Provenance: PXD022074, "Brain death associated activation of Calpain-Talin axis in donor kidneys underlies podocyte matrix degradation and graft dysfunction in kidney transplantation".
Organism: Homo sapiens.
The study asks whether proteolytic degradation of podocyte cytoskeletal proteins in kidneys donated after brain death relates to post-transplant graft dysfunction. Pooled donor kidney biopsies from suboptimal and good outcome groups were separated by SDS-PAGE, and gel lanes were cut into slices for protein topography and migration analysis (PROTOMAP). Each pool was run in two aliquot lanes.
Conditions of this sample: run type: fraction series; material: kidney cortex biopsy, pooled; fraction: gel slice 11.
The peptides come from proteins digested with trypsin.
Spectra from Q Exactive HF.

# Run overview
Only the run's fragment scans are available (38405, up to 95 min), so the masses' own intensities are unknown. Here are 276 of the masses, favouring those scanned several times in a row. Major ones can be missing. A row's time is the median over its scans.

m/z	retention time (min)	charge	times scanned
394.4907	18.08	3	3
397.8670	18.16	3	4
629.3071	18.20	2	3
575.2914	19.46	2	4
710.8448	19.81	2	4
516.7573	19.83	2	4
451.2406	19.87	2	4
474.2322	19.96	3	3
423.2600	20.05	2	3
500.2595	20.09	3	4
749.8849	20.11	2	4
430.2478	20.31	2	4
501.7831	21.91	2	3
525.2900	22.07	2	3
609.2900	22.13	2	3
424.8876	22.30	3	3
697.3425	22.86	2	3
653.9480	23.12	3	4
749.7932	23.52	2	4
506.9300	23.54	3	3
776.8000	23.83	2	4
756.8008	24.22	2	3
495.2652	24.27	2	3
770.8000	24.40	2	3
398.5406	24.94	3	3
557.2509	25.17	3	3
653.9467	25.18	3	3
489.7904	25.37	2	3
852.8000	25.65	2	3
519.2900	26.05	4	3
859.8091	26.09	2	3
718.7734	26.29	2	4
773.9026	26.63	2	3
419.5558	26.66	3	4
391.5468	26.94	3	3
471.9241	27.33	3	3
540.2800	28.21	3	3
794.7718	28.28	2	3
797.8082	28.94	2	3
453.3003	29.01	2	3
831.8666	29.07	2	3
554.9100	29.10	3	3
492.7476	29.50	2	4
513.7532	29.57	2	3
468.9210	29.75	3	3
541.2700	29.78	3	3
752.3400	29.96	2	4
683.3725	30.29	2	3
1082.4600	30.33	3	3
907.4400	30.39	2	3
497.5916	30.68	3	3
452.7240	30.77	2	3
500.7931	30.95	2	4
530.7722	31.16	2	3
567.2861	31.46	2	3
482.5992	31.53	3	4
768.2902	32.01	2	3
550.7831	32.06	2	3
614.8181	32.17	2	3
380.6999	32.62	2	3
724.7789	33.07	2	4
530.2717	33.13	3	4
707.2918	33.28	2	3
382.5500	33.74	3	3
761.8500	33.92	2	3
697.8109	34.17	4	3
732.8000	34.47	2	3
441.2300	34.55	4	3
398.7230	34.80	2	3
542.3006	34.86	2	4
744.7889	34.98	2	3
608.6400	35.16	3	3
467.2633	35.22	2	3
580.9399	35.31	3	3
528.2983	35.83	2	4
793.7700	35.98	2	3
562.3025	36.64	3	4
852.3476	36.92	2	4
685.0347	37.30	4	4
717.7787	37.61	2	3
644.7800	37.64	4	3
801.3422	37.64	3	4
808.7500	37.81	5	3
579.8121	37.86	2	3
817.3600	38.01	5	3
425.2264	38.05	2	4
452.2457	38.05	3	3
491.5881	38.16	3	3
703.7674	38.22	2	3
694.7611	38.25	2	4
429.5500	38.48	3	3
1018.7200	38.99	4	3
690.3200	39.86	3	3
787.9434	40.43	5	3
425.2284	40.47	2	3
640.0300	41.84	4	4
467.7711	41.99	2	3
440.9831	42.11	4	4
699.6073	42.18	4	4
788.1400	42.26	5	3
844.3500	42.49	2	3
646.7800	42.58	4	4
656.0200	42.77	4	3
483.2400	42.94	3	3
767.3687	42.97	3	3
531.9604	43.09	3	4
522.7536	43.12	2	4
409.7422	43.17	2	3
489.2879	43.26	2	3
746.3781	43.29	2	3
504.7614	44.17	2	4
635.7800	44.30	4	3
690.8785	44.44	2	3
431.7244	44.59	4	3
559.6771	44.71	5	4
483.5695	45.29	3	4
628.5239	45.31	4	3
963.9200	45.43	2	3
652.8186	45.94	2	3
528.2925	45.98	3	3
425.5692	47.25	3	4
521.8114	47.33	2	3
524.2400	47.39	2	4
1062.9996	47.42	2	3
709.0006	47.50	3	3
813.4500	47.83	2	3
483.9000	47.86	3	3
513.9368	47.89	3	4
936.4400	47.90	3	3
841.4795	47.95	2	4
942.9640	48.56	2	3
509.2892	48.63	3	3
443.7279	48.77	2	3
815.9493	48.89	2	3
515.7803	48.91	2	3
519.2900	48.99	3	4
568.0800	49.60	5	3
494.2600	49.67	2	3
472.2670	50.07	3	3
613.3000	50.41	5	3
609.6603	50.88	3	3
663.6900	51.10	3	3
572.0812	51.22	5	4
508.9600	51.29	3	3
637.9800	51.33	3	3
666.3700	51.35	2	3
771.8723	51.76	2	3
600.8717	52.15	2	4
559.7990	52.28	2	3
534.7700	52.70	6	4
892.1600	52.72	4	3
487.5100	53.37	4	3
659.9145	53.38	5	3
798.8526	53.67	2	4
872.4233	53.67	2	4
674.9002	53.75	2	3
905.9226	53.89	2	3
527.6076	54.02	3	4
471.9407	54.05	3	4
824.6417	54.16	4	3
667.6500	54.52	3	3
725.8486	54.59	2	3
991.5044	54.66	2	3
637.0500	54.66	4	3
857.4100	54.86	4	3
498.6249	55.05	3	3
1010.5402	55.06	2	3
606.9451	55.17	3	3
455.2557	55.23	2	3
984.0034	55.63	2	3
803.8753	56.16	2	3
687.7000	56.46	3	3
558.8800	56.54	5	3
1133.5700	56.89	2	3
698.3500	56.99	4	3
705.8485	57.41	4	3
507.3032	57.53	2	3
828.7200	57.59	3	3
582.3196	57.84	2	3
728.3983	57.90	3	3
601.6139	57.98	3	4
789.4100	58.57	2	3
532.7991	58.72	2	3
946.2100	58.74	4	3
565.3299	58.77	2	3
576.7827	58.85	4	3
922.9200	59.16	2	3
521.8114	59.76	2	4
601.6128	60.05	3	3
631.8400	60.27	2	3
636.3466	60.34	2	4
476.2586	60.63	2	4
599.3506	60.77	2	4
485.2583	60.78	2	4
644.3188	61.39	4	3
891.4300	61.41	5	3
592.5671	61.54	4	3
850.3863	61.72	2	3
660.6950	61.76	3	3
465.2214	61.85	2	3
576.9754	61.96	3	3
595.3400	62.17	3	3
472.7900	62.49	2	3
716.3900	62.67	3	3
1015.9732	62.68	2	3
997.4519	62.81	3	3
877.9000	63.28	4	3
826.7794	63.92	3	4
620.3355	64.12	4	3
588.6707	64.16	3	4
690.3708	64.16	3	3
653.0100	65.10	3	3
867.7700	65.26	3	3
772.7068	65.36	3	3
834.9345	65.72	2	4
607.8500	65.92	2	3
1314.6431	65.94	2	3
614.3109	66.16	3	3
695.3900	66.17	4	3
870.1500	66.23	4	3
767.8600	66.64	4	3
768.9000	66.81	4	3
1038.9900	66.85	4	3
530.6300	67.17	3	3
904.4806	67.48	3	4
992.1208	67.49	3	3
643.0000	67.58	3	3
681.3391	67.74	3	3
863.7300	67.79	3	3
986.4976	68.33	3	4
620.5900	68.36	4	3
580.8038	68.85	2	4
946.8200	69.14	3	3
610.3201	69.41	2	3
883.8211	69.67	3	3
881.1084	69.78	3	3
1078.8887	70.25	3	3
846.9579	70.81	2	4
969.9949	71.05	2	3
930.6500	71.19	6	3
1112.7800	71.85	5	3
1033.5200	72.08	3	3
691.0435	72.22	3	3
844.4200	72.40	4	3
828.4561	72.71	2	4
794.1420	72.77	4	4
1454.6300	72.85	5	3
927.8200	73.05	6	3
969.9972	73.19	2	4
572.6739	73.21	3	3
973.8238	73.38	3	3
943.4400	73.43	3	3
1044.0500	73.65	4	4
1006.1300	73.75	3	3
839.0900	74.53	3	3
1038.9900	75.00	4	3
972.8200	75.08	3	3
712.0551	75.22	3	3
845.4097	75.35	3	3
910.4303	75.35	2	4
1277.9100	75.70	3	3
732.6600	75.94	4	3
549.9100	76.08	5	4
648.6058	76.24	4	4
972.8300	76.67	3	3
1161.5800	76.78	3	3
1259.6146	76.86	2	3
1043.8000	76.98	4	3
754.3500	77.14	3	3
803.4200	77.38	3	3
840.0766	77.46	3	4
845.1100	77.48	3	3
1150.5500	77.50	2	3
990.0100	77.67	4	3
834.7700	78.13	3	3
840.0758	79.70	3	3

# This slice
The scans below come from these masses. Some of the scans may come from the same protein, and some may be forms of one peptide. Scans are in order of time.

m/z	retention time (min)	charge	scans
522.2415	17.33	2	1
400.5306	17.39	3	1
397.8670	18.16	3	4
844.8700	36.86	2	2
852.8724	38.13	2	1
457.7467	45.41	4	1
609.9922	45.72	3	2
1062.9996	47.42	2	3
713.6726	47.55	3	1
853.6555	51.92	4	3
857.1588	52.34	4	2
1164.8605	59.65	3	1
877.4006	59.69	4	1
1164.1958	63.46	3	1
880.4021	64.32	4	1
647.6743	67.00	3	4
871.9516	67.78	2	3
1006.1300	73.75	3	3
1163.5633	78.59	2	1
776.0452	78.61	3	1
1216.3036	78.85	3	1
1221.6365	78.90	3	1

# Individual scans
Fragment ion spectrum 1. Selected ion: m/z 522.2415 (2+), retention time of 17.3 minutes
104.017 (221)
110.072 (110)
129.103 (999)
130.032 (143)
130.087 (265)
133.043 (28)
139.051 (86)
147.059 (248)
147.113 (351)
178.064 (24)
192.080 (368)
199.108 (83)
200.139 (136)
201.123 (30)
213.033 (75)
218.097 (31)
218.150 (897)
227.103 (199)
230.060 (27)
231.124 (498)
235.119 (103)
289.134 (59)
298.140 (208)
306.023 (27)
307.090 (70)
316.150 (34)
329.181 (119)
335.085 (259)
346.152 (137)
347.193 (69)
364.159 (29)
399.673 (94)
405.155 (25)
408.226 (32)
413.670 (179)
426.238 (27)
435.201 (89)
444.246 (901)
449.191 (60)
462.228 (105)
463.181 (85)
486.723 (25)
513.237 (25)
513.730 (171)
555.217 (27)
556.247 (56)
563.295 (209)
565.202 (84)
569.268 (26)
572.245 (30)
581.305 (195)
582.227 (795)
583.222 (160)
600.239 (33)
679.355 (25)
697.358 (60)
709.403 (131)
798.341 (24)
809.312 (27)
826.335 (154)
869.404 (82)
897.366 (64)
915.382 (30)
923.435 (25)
Fragment assignments: {"110.072": "immonium H", "129.103": "y1-H2O", "130.087": "y1-NH3", "133.043": "immonium C(cam)", "147.059": "a1", "147.113": "y1", "199.108": "int(PE-CO)", "200.139": "y2-H2O", "201.123": "y2-NH3", "218.150": "y2", "227.103": "int(PE)", "235.119": "int(HP)", "289.134": "int(C(cam)K)", "298.140": "int(PEA)", "307.090": "a2", "329.181": "y3-H2O", "335.085": "b2", "346.152": "int(HPE-H2O)", "347.193": "y3", "364.159": "int(HPE)", "405.155": "b6-NH3²⁺", "413.670": "b6²⁺", "426.238": "y4-H2O", "435.201": "int(HPEA)", "444.246": "y4", "449.191": "b7²⁺", "463.181": "b3", "513.237": "p-H2O²⁺", "513.730": "p-NH3²⁺", "563.295": "y5-H2O", "572.245": "a4", "581.305": "y5", "582.227": "b4-H2O", "600.239": "b4", "709.403": "y6", "798.341": "a6", "809.312": "b6-NH3", "826.335": "b6", "897.366": "b7"}
Peptide candidates:
* C(pam)C(cam)KHPEAK, probability 90%
Protein: Albumin (ALB, P02768)

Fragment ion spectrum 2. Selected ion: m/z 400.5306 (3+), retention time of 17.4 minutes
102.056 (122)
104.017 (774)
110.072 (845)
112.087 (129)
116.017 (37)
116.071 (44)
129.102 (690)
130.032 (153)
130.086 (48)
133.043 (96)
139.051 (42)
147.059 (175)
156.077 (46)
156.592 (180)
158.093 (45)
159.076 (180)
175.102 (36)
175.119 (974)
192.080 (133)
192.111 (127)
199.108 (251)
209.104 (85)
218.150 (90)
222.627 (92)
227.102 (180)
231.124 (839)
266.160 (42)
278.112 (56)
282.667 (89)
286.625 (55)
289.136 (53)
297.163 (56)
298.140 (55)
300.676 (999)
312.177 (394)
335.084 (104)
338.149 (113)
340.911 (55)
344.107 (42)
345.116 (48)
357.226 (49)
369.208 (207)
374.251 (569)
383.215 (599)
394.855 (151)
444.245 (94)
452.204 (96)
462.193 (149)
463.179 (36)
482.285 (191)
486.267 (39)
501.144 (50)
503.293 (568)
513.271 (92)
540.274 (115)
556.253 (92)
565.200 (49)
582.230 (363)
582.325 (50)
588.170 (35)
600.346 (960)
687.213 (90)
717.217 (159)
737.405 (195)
Relative to scan 1, the neutral mass is about 156.10 Da heavier. The peaks in common include scan 1's b2 and b3. Moved by the same mass: that scan's y2 to 374.251 (y3 here), y3 to 503.293 (y4 here), y4 to 600.346 (y5 here), y5 to 737.405 (y6 here).
Fragment assignments: {"102.056": "immonium E", "110.072": "immonium H", "112.087": "immonium R-NH3", "133.043": "immonium C(cam)", "147.059": "a1", "158.093": "y1-NH3", "175.119": "y1", "199.108": "int(PE-CO)", "227.102": "int(PE)", "266.160": "int(KH)", "298.140": "int(PEA)", "300.676": "y5²⁺", "335.084": "b2", "357.226": "y3-NH3", "369.208": "y6²⁺", "374.251": "y3", "394.855": "p-NH3³⁺", "463.179": "b3", "486.267": "y4-NH3", "503.293": "y4", "513.271": "y8²⁺", "582.230": "b4-H2O", "600.346": "y5", "737.405": "y6"}
Peptide candidates:
* C(pam)C(cam)KHPEAKR, probability 90%
Protein: Albumin (ALB, P02768)

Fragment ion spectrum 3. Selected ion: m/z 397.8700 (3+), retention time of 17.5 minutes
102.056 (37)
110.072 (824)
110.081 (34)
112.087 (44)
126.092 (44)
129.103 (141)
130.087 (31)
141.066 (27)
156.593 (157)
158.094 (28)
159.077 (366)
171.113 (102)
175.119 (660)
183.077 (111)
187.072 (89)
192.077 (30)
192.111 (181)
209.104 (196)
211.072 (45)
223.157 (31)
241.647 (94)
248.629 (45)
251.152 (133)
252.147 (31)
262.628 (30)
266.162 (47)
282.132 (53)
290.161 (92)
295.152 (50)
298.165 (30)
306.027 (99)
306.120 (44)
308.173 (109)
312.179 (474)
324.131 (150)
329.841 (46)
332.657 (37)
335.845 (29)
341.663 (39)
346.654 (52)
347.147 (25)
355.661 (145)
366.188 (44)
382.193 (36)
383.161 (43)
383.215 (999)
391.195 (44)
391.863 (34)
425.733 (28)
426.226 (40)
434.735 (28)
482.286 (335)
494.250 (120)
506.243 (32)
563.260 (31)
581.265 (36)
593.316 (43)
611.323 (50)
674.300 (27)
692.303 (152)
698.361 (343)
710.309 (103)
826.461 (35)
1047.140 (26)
Fragment assignments: {"102.056": "immonium E", "110.072": "immonium H", "112.087": "immonium R-NH3", "126.092": "immonium K(ac)-NH3", "156.593": "y2²⁺", "158.094": "y1-NH3", "159.077": "a2", "171.113": "int(VA)", "175.119": "y1", "187.072": "b2", "192.111": "y3²⁺", "209.104": "int(AH)", "241.647": "y4²⁺", "282.132": "b5-H2O²⁺", "290.161": "y7³⁺", "295.152": "y2-NH3", "306.120": "b3-H2O", "308.173": "int(HK(ac))", "312.179": "y2", "324.131": "b3", "335.845": "y8³⁺", "346.654": "b6-H2O²⁺", "347.147": "b6-NH3²⁺", "355.661": "b6²⁺", "366.188": "y3-NH3", "383.215": "y3", "391.863": "p-H2O³⁺", "425.733": "y7-H2O²⁺", "426.226": "y7-NH3²⁺", "434.735": "y7²⁺", "482.286": "y4", "563.260": "b5-H2O", "581.265": "b5", "593.316": "y5-H2O", "611.323": "y5", "692.303": "b6-H2O", "698.361": "y6", "710.309": "b6"}
Peptide candidates:
* DAHK(ac)SEVAHR, probability 85%
* something unlisted, probability 15%
Protein: Albumin (ALB, P02768)

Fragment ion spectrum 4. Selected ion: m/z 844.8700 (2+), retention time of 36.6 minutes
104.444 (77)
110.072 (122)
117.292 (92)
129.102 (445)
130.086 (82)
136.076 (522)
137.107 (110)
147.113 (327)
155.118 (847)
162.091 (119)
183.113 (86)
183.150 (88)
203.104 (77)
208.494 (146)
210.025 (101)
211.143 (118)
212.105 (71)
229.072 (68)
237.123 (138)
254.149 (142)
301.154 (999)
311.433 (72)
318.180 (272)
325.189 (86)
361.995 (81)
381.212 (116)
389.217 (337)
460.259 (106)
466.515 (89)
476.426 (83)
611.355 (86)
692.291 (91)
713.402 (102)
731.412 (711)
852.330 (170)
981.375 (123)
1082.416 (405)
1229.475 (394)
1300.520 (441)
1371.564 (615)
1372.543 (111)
Fragment assignments: {"129.102": "y1-H2O", "130.086": "y1-NH3", "136.076": "immonium Y", "147.113": "y1", "162.091": "a1", "301.154": "b2-NH3", "318.180": "b2", "389.217": "b3", "460.259": "b4", "692.291": "y6", "852.330": "y7", "981.375": "y8", "1082.416": "y9", "1229.475": "y10", "1300.520": "y11", "1371.564": "y12"}
Peptide candidates:
* (+26)-YKAAFTEC(cam)C(cam)QAADK, probability 60%
* something unlisted, probability 40%
Protein: Albumin (ALB, P02768), if the peptide is right

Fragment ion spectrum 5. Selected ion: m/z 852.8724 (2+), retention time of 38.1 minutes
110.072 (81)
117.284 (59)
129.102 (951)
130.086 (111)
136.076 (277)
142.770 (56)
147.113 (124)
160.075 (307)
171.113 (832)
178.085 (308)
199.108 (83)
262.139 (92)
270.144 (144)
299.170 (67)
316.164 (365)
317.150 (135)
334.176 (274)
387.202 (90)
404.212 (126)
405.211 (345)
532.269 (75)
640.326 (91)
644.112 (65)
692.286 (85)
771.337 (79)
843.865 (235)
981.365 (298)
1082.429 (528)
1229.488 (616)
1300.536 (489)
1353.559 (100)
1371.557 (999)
Fragment assignments: {"129.102": "y1-H2O", "130.086": "y1-NH3", "136.076": "immonium Y", "147.113": "y1", "178.085": "a1", "262.139": "y2", "316.164": "b2-H2O", "317.150": "b2-NH3", "334.176": "b2", "387.202": "b3-H2O", "404.212": "y4", "405.211": "b3", "532.269": "y5", "843.865": "p-H2O²⁺", "981.365": "y8", "1082.429": "y9", "1229.488": "y10", "1300.536": "y11", "1353.559": "y12-H2O", "1371.557": "y12"}
Peptide candidates:
* (ac)-YKAAFTEC(cam)C(cam)QAADK, probability 50%
* YK(ac)AAFTEC(cam)C(cam)QAADK, probability 40%
Protein: Albumin (ALB, P02768)

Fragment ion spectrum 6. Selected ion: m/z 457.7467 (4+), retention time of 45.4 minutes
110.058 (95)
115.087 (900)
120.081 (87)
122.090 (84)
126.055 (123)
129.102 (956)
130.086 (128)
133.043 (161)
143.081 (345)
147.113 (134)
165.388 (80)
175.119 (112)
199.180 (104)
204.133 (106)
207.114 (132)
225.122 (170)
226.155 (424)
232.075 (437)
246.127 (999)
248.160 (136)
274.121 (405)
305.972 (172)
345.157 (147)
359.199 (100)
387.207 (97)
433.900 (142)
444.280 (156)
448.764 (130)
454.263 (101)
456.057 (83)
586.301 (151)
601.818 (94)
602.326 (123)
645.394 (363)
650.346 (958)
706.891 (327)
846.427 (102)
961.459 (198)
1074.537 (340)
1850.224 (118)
Fragment assignments: {"115.087": "a2", "129.102": "y1-H2O", "130.086": "y1-NH3", "133.043": "immonium C(cam)", "143.081": "b2", "147.113": "y1", "204.133": "y2", "226.155": "int(PK)", "232.075": "int(AC(cam))", "246.127": "int(C(cam)L-CO)", "274.121": "int(C(cam)L)", "345.157": "int(AC(cam)L)", "359.199": "y6²⁺", "387.207": "int(C(cam)LL)", "433.900": "y11³⁺", "454.263": "int(PKLD)", "586.301": "y5-H2O", "601.818": "y10²⁺", "650.346": "y11²⁺", "706.891": "y12²⁺", "846.427": "y7", "961.459": "y8", "1074.537": "y9"}
Peptide candidates:
* AAC(cam)LLPKLDELRDEGK, probability 99%
Protein: Albumin (ALB, P02768)

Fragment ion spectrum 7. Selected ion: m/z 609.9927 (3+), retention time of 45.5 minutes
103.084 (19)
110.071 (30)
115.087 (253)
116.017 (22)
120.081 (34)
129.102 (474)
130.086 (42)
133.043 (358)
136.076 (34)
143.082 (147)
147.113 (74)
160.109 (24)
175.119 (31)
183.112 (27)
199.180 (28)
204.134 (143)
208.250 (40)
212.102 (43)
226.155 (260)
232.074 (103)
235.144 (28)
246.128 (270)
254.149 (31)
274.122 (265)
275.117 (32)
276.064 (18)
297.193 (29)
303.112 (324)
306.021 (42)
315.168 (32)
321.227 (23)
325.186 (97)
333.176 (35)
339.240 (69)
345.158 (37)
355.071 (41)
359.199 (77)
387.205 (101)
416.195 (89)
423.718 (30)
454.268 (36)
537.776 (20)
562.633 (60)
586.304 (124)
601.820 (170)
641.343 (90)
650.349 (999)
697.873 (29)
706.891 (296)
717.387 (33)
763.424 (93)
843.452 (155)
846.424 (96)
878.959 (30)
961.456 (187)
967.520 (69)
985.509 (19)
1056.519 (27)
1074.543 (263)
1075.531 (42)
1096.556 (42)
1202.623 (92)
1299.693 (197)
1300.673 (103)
Same neutral mass as scan 6, at another charge and at about the same time. The peaks in common include scan 6's y2, y6²⁺, y7, y8, y9, y10²⁺, y11²⁺ and y12²⁺.
Fragment assignments: {"115.087": "a2", "129.102": "y1-H2O", "130.086": "y1-NH3", "133.043": "immonium C(cam)", "143.082": "b2", "147.113": "y1", "204.134": "y2", "226.155": "int(PK)", "232.074": "int(AC(cam))", "246.128": "int(C(cam)L-CO)", "274.122": "int(C(cam)L)", "275.117": "a3", "303.112": "b3", "315.168": "y3-H2O", "333.176": "y3", "339.240": "int(LPK)", "345.158": "int(AC(cam)L)", "359.199": "y6²⁺", "387.205": "int(C(cam)LL)", "416.195": "b4", "423.718": "y7²⁺", "454.268": "int(PKLD)", "537.776": "y9²⁺", "562.633": "y14³⁺", "586.304": "y5-H2O", "601.820": "y10²⁺", "641.343": "y11-H2O²⁺", "650.349": "y11²⁺", "697.873": "y12-H2O²⁺", "706.891": "y12²⁺", "717.387": "y6", "763.424": "y13²⁺", "843.452": "y14²⁺", "846.424": "y7", "878.959": "y15²⁺", "961.456": "y8", "1056.519": "y9-H2O", "1074.543": "y9", "1202.623": "y10", "1299.693": "y11"}
Peptide candidates:
* AAC(cam)LLPKLDELRDEGK, probability 99%
Protein: Albumin (ALB, P02768)

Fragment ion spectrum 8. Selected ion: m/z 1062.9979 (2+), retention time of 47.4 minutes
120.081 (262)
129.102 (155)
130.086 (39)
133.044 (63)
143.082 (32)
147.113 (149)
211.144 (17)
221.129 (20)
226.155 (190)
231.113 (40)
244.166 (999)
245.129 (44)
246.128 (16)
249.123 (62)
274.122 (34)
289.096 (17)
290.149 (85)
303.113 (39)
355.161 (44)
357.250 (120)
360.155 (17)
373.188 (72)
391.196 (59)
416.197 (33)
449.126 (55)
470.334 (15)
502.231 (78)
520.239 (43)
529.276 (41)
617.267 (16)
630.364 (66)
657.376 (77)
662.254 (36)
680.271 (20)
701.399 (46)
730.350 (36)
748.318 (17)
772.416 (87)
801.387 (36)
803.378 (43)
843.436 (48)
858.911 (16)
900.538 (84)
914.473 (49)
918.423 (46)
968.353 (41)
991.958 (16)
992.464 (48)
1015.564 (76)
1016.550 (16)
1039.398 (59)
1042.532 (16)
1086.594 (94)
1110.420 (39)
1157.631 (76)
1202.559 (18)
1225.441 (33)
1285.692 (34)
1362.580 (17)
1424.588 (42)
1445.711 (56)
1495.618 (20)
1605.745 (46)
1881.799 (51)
Fragment assignments: {"120.081": "immonium F", "129.102": "y1-H2O", "130.086": "y1-NH3", "133.044": "immonium C(cam)", "143.082": "b2", "147.113": "y1", "211.144": "int(LP)", "221.129": "int(FT-CO)", "226.155": "y2-H2O", "231.113": "int(FT-H2O)", "244.166": "y2", "246.128": "int(C(cam)L-CO)", "249.123": "int(FT)", "274.122": "int(C(cam)L)", "289.096": "int(C(cam)Q)", "290.149": "b3", "303.113": "int(AAC(cam))", "357.250": "y3", "373.188": "b4-H2O", "391.196": "b4", "416.197": "int(AAC(cam)L)", "449.126": "int(C(cam)C(cam)Q)", "470.334": "y4", "502.231": "b5-H2O", "520.239": "b5", "630.364": "y5", "662.254": "b6-H2O", "680.271": "b6", "701.399": "y6", "748.318": "b14²⁺", "803.378": "y14²⁺", "900.538": "y8", "918.423": "y16²⁺", "968.353": "b8", "991.958": "y17²⁺", "1015.564": "y9", "1039.398": "b9", "1086.594": "y10", "1110.420": "b10", "1157.631": "y11", "1225.441": "b11", "1285.692": "y12", "1424.588": "b13", "1445.711": "y13", "1495.618": "b14", "1605.745": "y14", "1881.799": "b17"}
Peptide candidates:
* AAFTEC(cam)C(cam)QAADKAAC(cam)LLPK, probability 99%
Protein: Albumin (ALB, P02768)

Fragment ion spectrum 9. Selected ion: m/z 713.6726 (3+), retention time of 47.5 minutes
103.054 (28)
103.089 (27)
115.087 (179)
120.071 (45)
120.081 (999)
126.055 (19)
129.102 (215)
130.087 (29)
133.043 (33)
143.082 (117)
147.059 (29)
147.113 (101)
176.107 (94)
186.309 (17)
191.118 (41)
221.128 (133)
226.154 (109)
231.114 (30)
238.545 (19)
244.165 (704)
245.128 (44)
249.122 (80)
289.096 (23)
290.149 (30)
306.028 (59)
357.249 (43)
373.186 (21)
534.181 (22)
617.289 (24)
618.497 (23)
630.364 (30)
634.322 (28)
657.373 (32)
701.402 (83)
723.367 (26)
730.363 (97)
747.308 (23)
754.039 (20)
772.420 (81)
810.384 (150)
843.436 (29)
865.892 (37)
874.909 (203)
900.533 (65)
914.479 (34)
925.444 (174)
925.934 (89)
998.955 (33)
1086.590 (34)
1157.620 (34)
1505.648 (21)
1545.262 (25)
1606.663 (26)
Against scan 8, the neutral mass is about 14.01 Da heavier. The peaks in common include that scan's y1, y2, y3, y5, y6, y8, y10 and y11. Moved by the same mass, divided by the ion's charge: scan 8's y14²⁺ to 810.384, y16²⁺ to 925.444, y17²⁺ to 998.955.
Fragment assignments: {"115.087": "a2", "120.081": "immonium F", "129.102": "y1-H2O", "130.087": "y1-NH3", "133.043": "immonium C(cam)", "143.082": "b2", "147.113": "y1", "221.128": "int(FT-CO)", "226.154": "y2-H2O", "231.114": "int(FT-H2O)", "244.165": "y2", "249.122": "int(FT)", "290.149": "b3", "357.249": "y3", "373.186": "b4-H2O", "534.181": "int(C(cam)C(pam)QA)", "617.289": "y16³⁺", "630.364": "y5", "701.402": "y6", "730.363": "y13²⁺", "810.384": "y14²⁺", "865.892": "y15-H2O²⁺", "874.909": "y15²⁺", "900.533": "y8", "925.444": "y16²⁺", "998.955": "y17²⁺", "1086.590": "y10", "1157.620": "y11"}
Peptide candidates:
* AAFTEC(cam)C(pam)QAADKAAC(cam)LLPK, probability 70%
* something unlisted, probability 30%
Protein: Albumin (ALB, P02768), if the peptide is right

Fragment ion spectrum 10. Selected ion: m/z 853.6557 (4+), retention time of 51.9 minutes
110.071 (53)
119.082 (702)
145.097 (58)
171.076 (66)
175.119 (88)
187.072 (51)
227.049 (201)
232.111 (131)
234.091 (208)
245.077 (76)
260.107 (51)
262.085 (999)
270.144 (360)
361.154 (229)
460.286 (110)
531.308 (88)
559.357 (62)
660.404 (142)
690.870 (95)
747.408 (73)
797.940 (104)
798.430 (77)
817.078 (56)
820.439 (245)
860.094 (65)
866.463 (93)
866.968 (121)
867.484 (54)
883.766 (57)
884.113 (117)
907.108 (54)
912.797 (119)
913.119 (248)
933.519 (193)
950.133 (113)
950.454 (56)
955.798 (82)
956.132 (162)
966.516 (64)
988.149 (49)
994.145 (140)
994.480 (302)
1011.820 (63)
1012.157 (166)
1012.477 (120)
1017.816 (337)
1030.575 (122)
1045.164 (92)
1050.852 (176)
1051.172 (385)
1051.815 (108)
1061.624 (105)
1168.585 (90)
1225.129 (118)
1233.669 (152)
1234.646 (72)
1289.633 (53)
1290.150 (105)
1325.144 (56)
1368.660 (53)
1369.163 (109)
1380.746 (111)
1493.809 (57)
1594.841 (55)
Fragment assignments: {"110.071": "immonium H", "175.119": "y1", "187.072": "int(AD)", "232.111": "int(C(cam)V-CO)", "234.091": "a2", "245.077": "int(DE)", "260.107": "int(C(cam)V)", "262.085": "b2", "361.154": "b3", "460.286": "y4", "531.308": "y9²⁺", "559.357": "y5", "660.404": "y6", "690.870": "y12²⁺", "747.408": "y13²⁺", "797.940": "y14²⁺", "817.078": "y21³⁺", "820.439": "y7", "860.094": "y22³⁺", "866.463": "y15²⁺", "866.968": "y15²⁺ iso1", "883.766": "y23³⁺", "912.797": "y24³⁺", "933.519": "y8", "955.798": "y25³⁺", "956.132": "y25³⁺ iso1", "966.516": "y17²⁺", "994.145": "y26³⁺", "994.480": "y26³⁺ iso1", "1017.816": "y27³⁺", "1030.575": "y18²⁺", "1050.852": "y28³⁺", "1061.624": "y9", "1225.129": "y21²⁺", "1233.669": "y11", "1289.633": "y22²⁺", "1325.144": "y23²⁺", "1368.660": "y24²⁺", "1369.163": "y24²⁺ iso1", "1380.746": "y12", "1493.809": "y13", "1594.841": "y14"}
Peptide candidates:
* TC(cam)VADESAENC(cam)DKSLHTLFGDKLC(cam)TVATLR, probability 99%
Protein: Albumin (ALB, P02768)

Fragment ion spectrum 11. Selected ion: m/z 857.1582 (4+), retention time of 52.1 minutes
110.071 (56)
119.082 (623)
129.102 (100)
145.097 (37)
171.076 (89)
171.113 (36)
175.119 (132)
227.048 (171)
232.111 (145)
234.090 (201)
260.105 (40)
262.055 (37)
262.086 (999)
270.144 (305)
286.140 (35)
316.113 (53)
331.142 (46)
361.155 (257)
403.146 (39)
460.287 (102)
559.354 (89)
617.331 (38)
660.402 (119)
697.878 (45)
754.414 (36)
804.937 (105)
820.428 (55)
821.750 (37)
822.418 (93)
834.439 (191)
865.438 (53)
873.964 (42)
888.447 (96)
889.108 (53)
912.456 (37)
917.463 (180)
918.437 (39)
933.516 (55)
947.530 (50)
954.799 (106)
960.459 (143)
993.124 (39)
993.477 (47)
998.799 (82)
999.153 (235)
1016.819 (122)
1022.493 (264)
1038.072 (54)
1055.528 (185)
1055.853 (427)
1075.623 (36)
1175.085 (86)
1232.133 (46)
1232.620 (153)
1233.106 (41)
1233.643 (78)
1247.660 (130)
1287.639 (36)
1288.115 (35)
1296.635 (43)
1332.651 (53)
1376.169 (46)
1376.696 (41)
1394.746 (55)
Against scan 10, the neutral mass is about 14.01 Da heavier. Recurring here: scan 10's b2, b3, y1, y4, y5 and y6. Moved by the same mass: scan 10's y7 to 834.439, y8 to 947.530, y9 to 1075.623, y11 to 1247.660, y12 to 1394.746.
Fragment assignments: {"110.071": "immonium H", "171.113": "int(VA)", "175.119": "y1", "232.111": "int(C(cam)V-CO)", "234.090": "a2", "260.105": "int(C(cam)V)", "262.086": "b2", "286.140": "int(VAD)", "316.113": "int(ADE)", "331.142": "int(C(cam)VA)", "361.155": "b3", "403.146": "int(ADES)", "460.287": "y4", "559.354": "y5", "660.402": "y6", "697.878": "y12²⁺", "754.414": "y13²⁺", "804.937": "y14²⁺", "821.750": "y21³⁺", "834.439": "y7", "888.447": "y23³⁺", "917.463": "y24³⁺", "947.530": "y8", "960.459": "y25³⁺", "998.799": "y26³⁺", "1022.493": "y27³⁺", "1055.528": "y28³⁺", "1075.623": "y9", "1175.085": "y20²⁺", "1232.133": "y21²⁺", "1247.660": "y11", "1287.639": "y22-H2O²⁺", "1288.115": "y22-NH3²⁺", "1296.635": "y22²⁺", "1394.746": "y12"}
Peptide candidates:
* TC(cam)VADESAENC(cam)DKSLHTLFGDKLC(pam)TVATLR, probability 90%
Protein: Albumin (ALB, P02768)

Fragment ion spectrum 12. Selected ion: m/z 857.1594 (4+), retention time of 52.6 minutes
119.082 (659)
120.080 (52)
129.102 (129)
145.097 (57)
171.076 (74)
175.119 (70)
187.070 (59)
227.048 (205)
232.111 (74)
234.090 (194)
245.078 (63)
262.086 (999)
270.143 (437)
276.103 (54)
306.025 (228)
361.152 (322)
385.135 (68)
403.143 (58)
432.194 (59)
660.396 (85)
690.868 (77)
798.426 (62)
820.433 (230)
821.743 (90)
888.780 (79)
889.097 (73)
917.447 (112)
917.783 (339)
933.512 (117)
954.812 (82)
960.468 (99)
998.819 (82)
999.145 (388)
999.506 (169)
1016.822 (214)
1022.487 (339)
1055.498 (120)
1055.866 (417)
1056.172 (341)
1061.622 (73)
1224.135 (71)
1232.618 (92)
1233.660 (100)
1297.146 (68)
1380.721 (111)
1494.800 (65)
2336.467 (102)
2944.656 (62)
Fragment assignments: -
Peptide candidates: unknown

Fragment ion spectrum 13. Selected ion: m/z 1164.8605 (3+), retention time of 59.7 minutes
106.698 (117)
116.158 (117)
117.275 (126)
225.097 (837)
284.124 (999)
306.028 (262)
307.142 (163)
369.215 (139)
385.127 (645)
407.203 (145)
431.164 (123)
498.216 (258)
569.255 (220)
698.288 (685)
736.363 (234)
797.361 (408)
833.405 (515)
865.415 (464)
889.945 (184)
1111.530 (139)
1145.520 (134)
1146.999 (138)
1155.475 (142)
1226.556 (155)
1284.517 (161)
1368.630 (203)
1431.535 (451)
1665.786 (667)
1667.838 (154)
Fragment assignments: {"225.097": "b2", "284.124": "int(PAD)", "307.142": "y2", "385.127": "b3", "498.216": "b4", "569.255": "b5", "698.288": "b6", "736.363": "y6", "797.361": "b7", "833.405": "y15²⁺", "865.415": "y7", "889.945": "y16²⁺", "1111.530": "y9", "1155.475": "b10", "1226.556": "y10", "1284.517": "b11", "1368.630": "y12", "1431.535": "b12", "1665.786": "y15"}
Peptide candidates:
* SHC(cam)IAEVENDEM(ox)PADLPSLAADFVESKDVC(cam)K, probability 99%
Protein: Albumin (ALB, P02768)

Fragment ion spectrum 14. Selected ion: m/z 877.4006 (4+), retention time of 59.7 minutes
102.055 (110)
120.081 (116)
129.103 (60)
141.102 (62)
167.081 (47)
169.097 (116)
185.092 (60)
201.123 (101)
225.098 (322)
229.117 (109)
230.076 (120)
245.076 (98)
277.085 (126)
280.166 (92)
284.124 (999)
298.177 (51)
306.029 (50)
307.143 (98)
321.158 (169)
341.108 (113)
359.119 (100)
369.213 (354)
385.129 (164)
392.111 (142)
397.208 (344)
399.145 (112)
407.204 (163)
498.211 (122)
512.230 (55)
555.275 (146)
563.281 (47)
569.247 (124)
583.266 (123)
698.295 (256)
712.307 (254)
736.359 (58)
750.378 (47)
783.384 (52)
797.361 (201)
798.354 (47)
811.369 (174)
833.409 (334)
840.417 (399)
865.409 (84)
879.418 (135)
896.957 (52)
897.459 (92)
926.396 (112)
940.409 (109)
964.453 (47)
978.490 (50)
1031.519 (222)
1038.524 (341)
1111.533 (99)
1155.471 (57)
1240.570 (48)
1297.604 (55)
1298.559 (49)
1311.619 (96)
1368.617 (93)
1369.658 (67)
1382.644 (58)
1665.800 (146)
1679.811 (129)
Fragment assignments: {"102.055": "immonium E", "120.081": "immonium F", "129.103": "y1-H2O", "225.098": "b2", "280.166": "int(LPS-H2O)", "284.124": "int(PAD)", "298.177": "int(LPS)", "307.143": "y2", "341.108": "int(END-H2O)", "359.119": "int(END)", "369.213": "int(PSLA)", "385.129": "b3", "392.111": "int(DEM(ox))", "397.208": "int(PADL)", "498.211": "b4", "555.275": "int(PSLAAD)", "563.281": "y9²⁺", "569.247": "b5", "698.295": "b6", "750.378": "y6", "783.384": "y14-NH3²⁺", "797.361": "b7", "840.417": "y15²⁺", "879.418": "y7", "896.957": "y16²⁺", "897.459": "y16²⁺ iso1", "926.396": "b8", "978.490": "y8", "1038.524": "y19²⁺", "1155.471": "b10", "1240.570": "y10", "1311.619": "y11", "1382.644": "y12", "1679.811": "y15"}
Peptide candidates:
* SHC(cam)IAEVENDEM(ox)PADLPSLAADFVESKD(me)VC(cam)K, probability 40%
* SHC(cam)IAEVENDEM(ox)PADLPSLAADFVE(me)SKDVC(cam)K, probability 30%
* SHC(cam)IAEVENDEM(ox)PADLPSLAADFVESK(me)DVC(cam)K, probability 15%
* something unlisted, probability 15%
Protein: Albumin (ALB, P02768)

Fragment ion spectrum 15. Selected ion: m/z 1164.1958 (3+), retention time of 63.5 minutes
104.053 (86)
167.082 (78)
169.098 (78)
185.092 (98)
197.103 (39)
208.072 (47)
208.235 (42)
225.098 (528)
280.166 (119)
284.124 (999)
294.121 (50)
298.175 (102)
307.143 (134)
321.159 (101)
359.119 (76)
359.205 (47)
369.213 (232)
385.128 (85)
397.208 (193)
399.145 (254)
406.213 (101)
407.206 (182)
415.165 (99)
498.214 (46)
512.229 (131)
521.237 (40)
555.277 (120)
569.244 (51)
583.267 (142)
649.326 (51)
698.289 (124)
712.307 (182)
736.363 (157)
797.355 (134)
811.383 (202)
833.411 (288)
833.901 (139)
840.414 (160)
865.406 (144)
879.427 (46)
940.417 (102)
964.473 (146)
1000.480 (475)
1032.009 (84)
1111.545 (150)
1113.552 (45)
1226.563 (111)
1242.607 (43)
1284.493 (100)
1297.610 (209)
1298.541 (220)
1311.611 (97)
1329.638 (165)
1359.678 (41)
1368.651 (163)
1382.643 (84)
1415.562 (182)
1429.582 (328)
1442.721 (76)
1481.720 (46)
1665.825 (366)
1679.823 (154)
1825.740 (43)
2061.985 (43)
Relative to scan 13, the neutral mass is about 1.99 Da lighter. Recurring here: scan 13's b2, y2, y6, y7, y9, y10, y12 and y15²⁺.
Fragment assignments: {"104.053": "immonium M", "167.082": "int(PS-H2O)", "169.098": "int(PA)", "185.092": "int(PS)", "197.103": "a2", "225.098": "b2", "280.166": "int(LPS-H2O)", "284.124": "int(PAD)", "298.175": "int(LPS)", "307.143": "y2", "359.119": "int(END)", "369.213": "int(PSLA)", "397.208": "int(PADL)", "399.145": "b3", "406.213": "y3", "415.165": "int(MPAD)", "512.229": "b4", "521.237": "y4", "555.277": "int(PSLAAD)", "583.267": "b5", "649.326": "y5", "712.307": "b6", "736.363": "y6", "811.383": "b7", "833.411": "y15²⁺", "865.406": "y7", "940.417": "b8", "964.473": "y8", "1111.545": "y9", "1226.563": "y10", "1297.610": "y11", "1298.541": "b11", "1368.651": "y12", "1429.582": "b12", "1481.720": "y13", "1665.825": "y15", "2061.985": "y19"}
Peptide candidates:
* SHC(pam)IAEVENDEMPADLPSLAADFVESKDVC(cam)K, probability 90%
Protein: Albumin (ALB, P02768)

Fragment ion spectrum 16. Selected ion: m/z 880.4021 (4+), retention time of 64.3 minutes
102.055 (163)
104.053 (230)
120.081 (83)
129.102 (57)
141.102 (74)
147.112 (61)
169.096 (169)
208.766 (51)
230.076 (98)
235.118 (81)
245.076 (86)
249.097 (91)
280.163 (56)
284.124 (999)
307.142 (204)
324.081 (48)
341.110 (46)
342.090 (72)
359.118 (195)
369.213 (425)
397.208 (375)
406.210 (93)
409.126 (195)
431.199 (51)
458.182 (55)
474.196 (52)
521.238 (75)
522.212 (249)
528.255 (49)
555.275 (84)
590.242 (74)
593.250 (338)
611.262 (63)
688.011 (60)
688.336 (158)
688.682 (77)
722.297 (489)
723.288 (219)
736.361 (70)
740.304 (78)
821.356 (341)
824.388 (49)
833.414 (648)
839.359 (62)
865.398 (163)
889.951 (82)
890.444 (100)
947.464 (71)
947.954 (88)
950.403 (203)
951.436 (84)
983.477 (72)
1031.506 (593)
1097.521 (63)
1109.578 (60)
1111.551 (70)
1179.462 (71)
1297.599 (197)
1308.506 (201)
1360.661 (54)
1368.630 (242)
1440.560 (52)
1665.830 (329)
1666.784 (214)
Against scan 13, this peptide measures about 26.02 Da heavier. The peaks in common include scan 13's y2, y6, y7, y9, y12, y15²⁺ and y16²⁺.
Fragment assignments: {"102.055": "a1", "104.053": "immonium M", "120.081": "immonium F", "129.102": "y1-H2O", "141.102": "int(PA-CO)", "147.112": "y1", "169.096": "int(PA)", "230.076": "int(ND)", "245.076": "int(DE)", "249.097": "b2-H2O", "284.124": "int(PAD)", "307.142": "y2", "341.110": "int(END-H2O)", "359.118": "int(END)", "369.213": "int(PSLA)", "397.208": "int(PADL)", "406.210": "y3", "409.126": "b3-H2O", "474.196": "int(C(cam)IAE)", "521.238": "y4", "522.212": "b4-H2O", "555.275": "int(PSLAAD)", "590.242": "b10-H2O²⁺", "593.250": "b5-H2O", "611.262": "b5", "688.011": "y19³⁺", "722.297": "b6-H2O", "736.361": "y6", "740.304": "b6", "821.356": "b7-H2O", "833.414": "y15²⁺", "839.359": "b7", "865.398": "y7", "889.951": "y16²⁺", "947.464": "y17²⁺", "950.403": "b8-H2O", "1031.506": "y19²⁺", "1111.551": "y9", "1179.462": "b10-H2O", "1297.599": "y11", "1308.506": "b11-H2O", "1368.630": "y12", "1440.560": "b12-NH3", "1665.830": "y15"}
Peptide candidates:
* (ac)-SHC(cam)IAEVENDEMPADLPSLAADFVESKDVC(cam)K, probability 85%
* something unlisted, probability 15%
Protein: Albumin (ALB, P02768)

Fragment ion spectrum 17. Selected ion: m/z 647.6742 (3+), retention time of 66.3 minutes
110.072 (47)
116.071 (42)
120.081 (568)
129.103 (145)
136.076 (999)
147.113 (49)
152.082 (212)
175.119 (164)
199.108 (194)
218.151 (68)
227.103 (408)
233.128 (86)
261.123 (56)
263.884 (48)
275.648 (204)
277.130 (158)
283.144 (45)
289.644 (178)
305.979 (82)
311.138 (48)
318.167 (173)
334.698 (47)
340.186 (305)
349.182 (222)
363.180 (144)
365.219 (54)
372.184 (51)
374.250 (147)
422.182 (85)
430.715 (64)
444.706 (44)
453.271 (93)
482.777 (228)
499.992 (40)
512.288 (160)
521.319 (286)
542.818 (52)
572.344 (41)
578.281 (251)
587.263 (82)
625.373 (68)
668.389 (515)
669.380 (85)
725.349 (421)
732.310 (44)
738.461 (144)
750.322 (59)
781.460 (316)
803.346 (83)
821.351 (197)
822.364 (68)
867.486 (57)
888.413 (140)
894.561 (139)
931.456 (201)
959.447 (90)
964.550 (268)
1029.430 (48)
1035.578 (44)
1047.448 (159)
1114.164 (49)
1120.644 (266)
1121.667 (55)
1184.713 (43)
Fragment assignments: {"110.072": "immonium H", "120.081": "immonium F", "136.076": "immonium Y", "152.082": "a1", "175.119": "y1", "199.108": "int(PE-CO)", "227.103": "int(PE)", "233.128": "int(PY-CO)", "261.123": "int(PY)", "277.130": "b2", "283.144": "int(YF-CO)", "311.138": "int(YF)", "334.698": "y5²⁺", "340.186": "int(PEL)", "374.250": "y3", "422.182": "b3-H2O", "453.271": "int(PELL)", "521.319": "y4", "587.263": "b4", "668.389": "y5", "732.310": "b5-H2O", "750.322": "b5", "781.460": "y6", "803.346": "b6-H2O", "821.351": "b6", "894.561": "y7", "1029.430": "b8-H2O", "1047.448": "b8", "1120.644": "y9"}
Peptide candidates:
* (ac)-HPYFYAPELLFFAKR, probability 50%
* something unlisted, probability 50%
Protein: Albumin (ALB, P02768), if the peptide is right

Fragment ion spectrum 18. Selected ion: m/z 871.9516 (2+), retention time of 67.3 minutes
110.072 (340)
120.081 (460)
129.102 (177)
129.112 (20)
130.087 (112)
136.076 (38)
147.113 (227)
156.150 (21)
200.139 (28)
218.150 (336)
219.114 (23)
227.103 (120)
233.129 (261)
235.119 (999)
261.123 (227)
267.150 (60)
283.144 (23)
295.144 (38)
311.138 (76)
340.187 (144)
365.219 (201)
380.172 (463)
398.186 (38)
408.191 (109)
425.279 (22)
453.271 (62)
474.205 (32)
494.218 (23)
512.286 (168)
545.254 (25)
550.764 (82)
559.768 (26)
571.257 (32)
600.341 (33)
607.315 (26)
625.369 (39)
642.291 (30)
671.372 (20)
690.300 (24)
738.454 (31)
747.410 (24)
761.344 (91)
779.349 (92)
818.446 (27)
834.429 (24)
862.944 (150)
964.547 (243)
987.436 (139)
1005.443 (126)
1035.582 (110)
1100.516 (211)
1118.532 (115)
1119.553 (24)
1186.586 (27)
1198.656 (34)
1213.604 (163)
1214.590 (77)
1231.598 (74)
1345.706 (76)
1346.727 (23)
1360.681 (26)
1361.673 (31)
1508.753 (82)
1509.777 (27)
Fragment assignments: {"110.072": "immonium H", "120.081": "immonium F", "129.102": "y1-H2O", "130.087": "y1-NH3", "136.076": "immonium Y", "147.113": "y1", "200.139": "y2-H2O", "218.150": "y2", "219.114": "int(FA)", "227.103": "int(PE)", "233.129": "int(PY-CO)", "235.119": "b2", "261.123": "int(PY)", "267.150": "int(FF-CO)", "283.144": "int(YF-CO)", "295.144": "int(FF)", "311.138": "int(YF)", "340.187": "int(PEL)", "365.219": "y3", "380.172": "b3-H2O", "398.186": "b3", "408.191": "int(PYF)", "453.271": "int(PELL)", "474.205": "int(YFY)", "494.218": "b8-H2O²⁺", "512.286": "y4", "545.254": "b4", "550.764": "b9-H2O²⁺", "559.768": "b9²⁺", "571.257": "int(PYFY)", "600.341": "int(PELLF)", "607.315": "b10-H2O²⁺", "625.369": "y5", "642.291": "int(PYFYA)", "690.300": "b5-H2O", "738.454": "y6", "747.410": "int(PELLFF)", "761.344": "b6-H2O", "779.349": "b6", "862.944": "p-H2O²⁺", "964.547": "y8", "987.436": "b8-H2O", "1005.443": "b8", "1035.582": "y9", "1100.516": "b9-H2O", "1118.532": "b9", "1198.656": "y10", "1213.604": "b10-H2O", "1231.598": "b10", "1345.706": "y11", "1360.681": "b11-H2O", "1361.673": "b11-H2O iso1", "1508.753": "y12"}
Peptide candidates:
* HPYFYAPELLFFAK, probability 99%
Protein: Albumin (ALB, P02768)

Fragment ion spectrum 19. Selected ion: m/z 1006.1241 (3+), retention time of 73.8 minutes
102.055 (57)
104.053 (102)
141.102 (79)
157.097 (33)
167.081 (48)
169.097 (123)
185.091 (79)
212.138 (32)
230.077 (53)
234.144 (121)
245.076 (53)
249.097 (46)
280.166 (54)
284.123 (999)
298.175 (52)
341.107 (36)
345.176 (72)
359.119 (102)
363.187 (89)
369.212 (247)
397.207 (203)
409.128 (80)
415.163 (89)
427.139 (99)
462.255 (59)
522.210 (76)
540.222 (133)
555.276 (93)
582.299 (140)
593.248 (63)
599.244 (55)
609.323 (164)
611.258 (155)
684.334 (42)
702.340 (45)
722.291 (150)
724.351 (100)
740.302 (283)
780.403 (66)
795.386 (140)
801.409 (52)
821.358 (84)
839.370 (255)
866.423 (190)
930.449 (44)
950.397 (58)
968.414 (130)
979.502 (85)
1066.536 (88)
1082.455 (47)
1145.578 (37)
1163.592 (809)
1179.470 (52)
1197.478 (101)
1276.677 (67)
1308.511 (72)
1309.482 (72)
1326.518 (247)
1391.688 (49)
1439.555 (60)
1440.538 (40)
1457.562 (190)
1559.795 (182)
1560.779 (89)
Against scan 16, the neutral mass is about 502.23 Da lighter. Shared peaks include that scan's b5, b6 and b7. Shifted by that mass, divided by the ion's charge: that scan's y9 to 609.323 (y5 here), y11 to 795.386 (y7 here), y15 to 1163.592 (y11 here), y15²⁺ to 582.299 (y11²⁺ here), y19²⁺ to 780.403 (y15²⁺ here).
Fragment assignments: {"102.055": "a1", "104.053": "immonium M", "141.102": "int(PA-CO)", "157.097": "int(PS-CO)", "167.081": "int(PS-H2O)", "169.097": "int(PA)", "185.091": "int(PS)", "230.077": "int(ND)", "234.144": "y2", "245.076": "int(DE)", "249.097": "b2-H2O", "280.166": "int(LPS-H2O)", "284.123": "int(PAD)", "298.175": "int(LPS)", "341.107": "int(END-H2O)", "345.176": "y3-H2O", "359.119": "int(END)", "363.187": "y3", "369.212": "int(PSLA)", "397.207": "int(PADL)", "409.128": "b3-H2O", "415.163": "int(MPAD)", "427.139": "b3", "462.255": "y4", "522.210": "b4-H2O", "540.222": "b4", "555.276": "int(PSLAAD)", "582.299": "y11²⁺", "593.248": "b5-H2O", "599.244": "b10²⁺", "609.323": "y5", "611.258": "b5", "722.291": "b6-H2O", "724.351": "y6", "740.302": "b6", "780.403": "y15²⁺", "795.386": "y7", "821.358": "b7-H2O", "839.370": "b7", "866.423": "y8", "950.397": "b8-H2O", "968.414": "b8", "979.502": "y9", "1066.536": "y10", "1082.455": "b9", "1145.578": "y11-H2O", "1163.592": "y11", "1179.470": "b10-H2O", "1197.478": "b10", "1276.677": "y12", "1308.511": "b11-H2O", "1326.518": "b11", "1439.555": "b12-H2O", "1440.538": "b12-NH3", "1457.562": "b12", "1559.795": "y15"}
Peptide candidates:
* (ac)-SHC(cam)IAEVENDEMPADLPSLAADFVESK, probability 90%
Protein: Albumin (ALB, P02768)

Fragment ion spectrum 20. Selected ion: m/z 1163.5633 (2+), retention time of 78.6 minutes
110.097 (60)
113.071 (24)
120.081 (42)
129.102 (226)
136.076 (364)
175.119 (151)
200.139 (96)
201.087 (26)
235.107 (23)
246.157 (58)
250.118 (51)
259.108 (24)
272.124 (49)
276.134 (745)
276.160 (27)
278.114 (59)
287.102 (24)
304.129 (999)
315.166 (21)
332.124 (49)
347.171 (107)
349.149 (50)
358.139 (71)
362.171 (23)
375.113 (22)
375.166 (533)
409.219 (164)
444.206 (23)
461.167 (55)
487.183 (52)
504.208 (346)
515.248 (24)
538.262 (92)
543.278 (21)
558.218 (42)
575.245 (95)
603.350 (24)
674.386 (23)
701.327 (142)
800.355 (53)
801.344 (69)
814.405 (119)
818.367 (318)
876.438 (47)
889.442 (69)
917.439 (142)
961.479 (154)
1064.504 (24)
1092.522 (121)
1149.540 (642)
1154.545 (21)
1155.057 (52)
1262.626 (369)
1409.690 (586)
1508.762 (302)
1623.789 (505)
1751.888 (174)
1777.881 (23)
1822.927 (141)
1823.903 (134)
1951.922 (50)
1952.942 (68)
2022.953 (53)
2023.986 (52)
Fragment assignments: {"113.071": "a1", "120.081": "immonium F", "136.076": "immonium Y", "175.119": "y1", "200.139": "int(AK)", "201.087": "int(AE)", "235.107": "int(YA)", "246.157": "y2", "272.124": "int(AEA)", "276.134": "a2", "287.102": "b2-NH3", "304.129": "b2", "315.166": "int(AKD)", "347.171": "a3", "358.139": "b3-NH3", "362.171": "int(DVF)", "375.166": "b3", "409.219": "y3", "444.206": "int(EAKD)", "487.183": "b4-NH3", "504.208": "b4", "538.262": "y4", "558.218": "b5-NH3", "575.245": "b5", "701.327": "y5", "800.355": "b7-H2O", "801.344": "b7-NH3", "814.405": "y6", "818.367": "b7", "876.438": "y14²⁺", "889.442": "a8", "917.439": "b8", "961.479": "y7", "1064.504": "b9", "1092.522": "y8", "1149.540": "y9", "1154.545": "p-H2O²⁺", "1155.057": "p-NH3²⁺", "1262.626": "y10", "1409.690": "y11", "1508.762": "y12", "1623.789": "y13", "1751.888": "y14", "1822.927": "y15"}
Peptide candidates:
* (+26)-NYAEAKDVFLGMFLYEYAR, probability 85%
* something unlisted, probability 15%
Protein: Albumin (ALB, P02768)

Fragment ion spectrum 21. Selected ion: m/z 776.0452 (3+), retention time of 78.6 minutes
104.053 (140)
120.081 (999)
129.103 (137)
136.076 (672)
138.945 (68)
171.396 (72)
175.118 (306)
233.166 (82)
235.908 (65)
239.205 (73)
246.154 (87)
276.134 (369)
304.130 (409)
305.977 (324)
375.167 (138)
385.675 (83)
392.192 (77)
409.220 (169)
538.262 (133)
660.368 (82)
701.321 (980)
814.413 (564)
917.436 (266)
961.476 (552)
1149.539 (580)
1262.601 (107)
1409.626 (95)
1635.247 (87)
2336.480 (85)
The same neutral mass as scan 20, in a different charge state and at about the same time. Shared peaks include scan 20's y2, y3, y4, y5, y6, y7, y9 and y10.
Fragment assignments: {"104.053": "immonium M", "120.081": "immonium F", "136.076": "immonium Y", "175.118": "y1", "246.154": "y2", "276.134": "a2", "304.130": "b2", "375.167": "b3", "392.192": "y3-NH3", "409.220": "y3", "538.262": "y4", "701.321": "y5", "814.413": "y6", "917.436": "b8", "961.476": "y7", "1149.539": "y9", "1262.601": "y10"}
Peptide candidates:
* (+26)-NYAEAKDVFLGMFLYEYAR, probability 90%
Protein: Albumin (ALB, P02768)

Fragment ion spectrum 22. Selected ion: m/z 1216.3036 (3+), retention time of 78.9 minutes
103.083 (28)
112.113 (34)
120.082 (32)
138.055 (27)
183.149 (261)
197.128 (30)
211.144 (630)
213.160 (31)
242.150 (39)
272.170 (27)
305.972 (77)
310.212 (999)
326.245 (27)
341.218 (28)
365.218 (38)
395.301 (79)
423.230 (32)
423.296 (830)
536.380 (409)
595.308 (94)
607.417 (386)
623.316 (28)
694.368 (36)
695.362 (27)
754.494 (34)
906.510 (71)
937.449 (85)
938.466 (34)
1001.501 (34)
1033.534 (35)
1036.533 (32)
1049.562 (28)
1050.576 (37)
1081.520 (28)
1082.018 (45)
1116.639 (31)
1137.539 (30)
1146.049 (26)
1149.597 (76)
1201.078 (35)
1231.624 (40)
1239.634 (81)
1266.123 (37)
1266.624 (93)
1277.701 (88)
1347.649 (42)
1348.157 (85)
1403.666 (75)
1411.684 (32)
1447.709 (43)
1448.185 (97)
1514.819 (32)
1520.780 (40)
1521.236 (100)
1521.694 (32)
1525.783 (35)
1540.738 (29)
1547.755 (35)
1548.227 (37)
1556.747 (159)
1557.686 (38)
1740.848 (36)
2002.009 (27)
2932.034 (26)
Fragment assignments: {"120.082": "immonium F", "183.149": "a2", "211.144": "b2", "213.160": "int(LV)", "242.150": "int(LQ)", "310.212": "b3", "326.245": "int(LVL)", "365.218": "y3", "395.301": "a4", "423.296": "b4", "536.380": "b5", "595.308": "y5", "607.417": "b6", "694.368": "y6", "754.494": "b7", "937.449": "y8", "1001.501": "y17²⁺", "1036.533": "y9", "1081.520": "y18²⁺", "1082.018": "y18²⁺ iso1", "1116.639": "b10", "1149.597": "y10", "1201.078": "y20-NH3²⁺", "1266.123": "y21²⁺", "1266.624": "y21²⁺ iso1", "1277.701": "y11", "1347.649": "y22²⁺", "1348.157": "y22²⁺ iso1", "1411.684": "y23²⁺", "1547.755": "y26-NH3²⁺", "1740.848": "y15-NH3", "2002.009": "y17"}
Peptide candidates:
* (+26)-ALVLIAFAQYLQQC(cam)PFEDHVKLVNEVTEFAK, probability 90%
Protein: Albumin (ALB, P02768)

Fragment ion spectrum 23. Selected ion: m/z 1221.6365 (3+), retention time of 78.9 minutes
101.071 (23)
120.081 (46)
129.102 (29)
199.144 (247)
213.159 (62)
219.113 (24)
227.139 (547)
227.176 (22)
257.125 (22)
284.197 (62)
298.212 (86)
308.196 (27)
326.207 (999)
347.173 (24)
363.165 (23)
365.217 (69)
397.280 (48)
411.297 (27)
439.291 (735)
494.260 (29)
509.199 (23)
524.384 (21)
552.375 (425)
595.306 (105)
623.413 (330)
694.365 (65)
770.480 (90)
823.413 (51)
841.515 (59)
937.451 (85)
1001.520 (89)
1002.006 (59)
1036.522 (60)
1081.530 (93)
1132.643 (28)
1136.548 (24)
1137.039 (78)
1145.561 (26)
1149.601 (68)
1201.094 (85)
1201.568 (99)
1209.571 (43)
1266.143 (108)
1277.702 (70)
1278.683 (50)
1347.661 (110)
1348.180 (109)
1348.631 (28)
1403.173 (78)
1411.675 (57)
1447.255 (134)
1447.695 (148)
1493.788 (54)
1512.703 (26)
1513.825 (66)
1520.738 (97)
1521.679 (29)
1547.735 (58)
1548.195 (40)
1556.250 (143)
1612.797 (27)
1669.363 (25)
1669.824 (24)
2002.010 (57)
Against scan 22, the neutral mass is about 16.00 Da heavier. Shared peaks include scan 22's y10, y11, y17, y17²⁺, y18²⁺, y21²⁺, y22²⁺ and y23²⁺. Moved by the same mass: that scan's b2 to 227.139, b3 to 326.207, b4 to 439.291, b5 to 552.375, b6 to 623.413.
Fragment assignments: {"101.071": "immonium Q", "120.081": "immonium F", "129.102": "y1-H2O", "199.144": "a2", "213.159": "int(LV)", "219.113": "int(AF)", "227.139": "b2", "227.176": "int(LI)", "257.125": "int(QQ)", "298.212": "a3", "308.196": "b3-H2O", "326.207": "b3", "347.173": "int(FAQ)", "363.165": "int(AQY)", "365.217": "y3", "397.280": "int(VLIA)", "411.297": "a4", "439.291": "b4", "494.260": "y4", "552.375": "b5", "595.306": "y5", "623.413": "b6", "694.365": "y6", "770.480": "b7", "823.413": "y7", "841.515": "b8", "937.451": "y8", "1001.520": "y17²⁺", "1036.522": "y9", "1081.530": "y18²⁺", "1132.643": "b10", "1136.548": "y19-H2O²⁺", "1137.039": "y19-NH3²⁺", "1145.561": "y19²⁺", "1149.601": "y10", "1201.094": "y20-NH3²⁺", "1209.571": "y20²⁺", "1266.143": "y21²⁺", "1277.702": "y11", "1347.661": "y22²⁺", "1403.173": "y23-NH3²⁺", "1411.675": "y23²⁺", "1513.825": "y13", "1520.738": "y25²⁺", "1547.735": "y26-NH3²⁺", "1556.250": "y26²⁺", "1612.797": "y27²⁺", "1669.363": "y28²⁺", "2002.010": "y17"}
Peptide candidates:
* (ac)-ALVLIAFAQYLQQC(cam)PFEDHVKLVNEVTEFAK, probability 90%
Protein: Albumin (ALB, P02768)

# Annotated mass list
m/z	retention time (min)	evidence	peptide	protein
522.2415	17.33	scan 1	C(pam)C(cam)KHPEAK	ALB
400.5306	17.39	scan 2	C(pam)C(cam)KHPEAKR	ALB
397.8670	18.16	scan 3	DAHK(ac)SEVAHR	ALB
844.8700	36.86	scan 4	(+26)-YKAAFTEC(cam)C(cam)QAADK (uncertain)	ALB, if the peptide is right
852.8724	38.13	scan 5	(ac)-YKAAFTEC(cam)C(cam)QAADK (site uncertain)	ALB
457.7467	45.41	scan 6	AAC(cam)LLPKLDELRDEGK	ALB
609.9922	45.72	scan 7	AAC(cam)LLPKLDELRDEGK	ALB
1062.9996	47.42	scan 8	AAFTEC(cam)C(cam)QAADKAAC(cam)LLPK	ALB
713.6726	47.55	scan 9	AAFTEC(cam)C(pam)QAADKAAC(cam)LLPK (uncertain)	ALB, if the peptide is right
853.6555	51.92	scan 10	TC(cam)VADESAENC(cam)DKSLHTLFGDKLC(cam)TVATLR	ALB
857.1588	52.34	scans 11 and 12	TC(cam)VADESAENC(cam)DKSLHTLFGDKLC(pam)TVATLR	ALB
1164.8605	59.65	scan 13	SHC(cam)IAEVENDEM(ox)PADLPSLAADFVESKDVC(cam)K	ALB
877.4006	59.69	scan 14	SHC(cam)IAEVENDEM(ox)PADLPSLAADFVESKD(me)VC(cam)K (site uncertain)	ALB
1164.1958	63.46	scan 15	SHC(pam)IAEVENDEMPADLPSLAADFVESKDVC(cam)K	ALB
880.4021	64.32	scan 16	(ac)-SHC(cam)IAEVENDEMPADLPSLAADFVESKDVC(cam)K	ALB
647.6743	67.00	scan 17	(ac)-HPYFYAPELLFFAKR (only a guess)	ALB, if the peptide is right
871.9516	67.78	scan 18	HPYFYAPELLFFAK	ALB
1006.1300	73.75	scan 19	(ac)-SHC(cam)IAEVENDEMPADLPSLAADFVESK	ALB
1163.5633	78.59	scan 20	(+26)-NYAEAKDVFLGMFLYEYAR	ALB
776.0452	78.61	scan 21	(+26)-NYAEAKDVFLGMFLYEYAR	ALB
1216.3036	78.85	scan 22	(+26)-ALVLIAFAQYLQQC(cam)PFEDHVKLVNEVTEFAK	ALB
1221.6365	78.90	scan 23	(ac)-ALVLIAFAQYLQQC(cam)PFEDHVKLVNEVTEFAK	ALB

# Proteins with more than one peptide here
- Scans 1, 2, 3, 5, 6, 7, 8, 10, 11, 13, 14, 15, 16, 18, 19, 20, 21, 22 and 23: 12 peptides of Albumin (ALB, P02768). These scans cover residues 25-34, 45-105, 170-183, 185-214, 311-360 and 461-469 of its 609 residues. Scans 4, 9 and 17 may belong here too.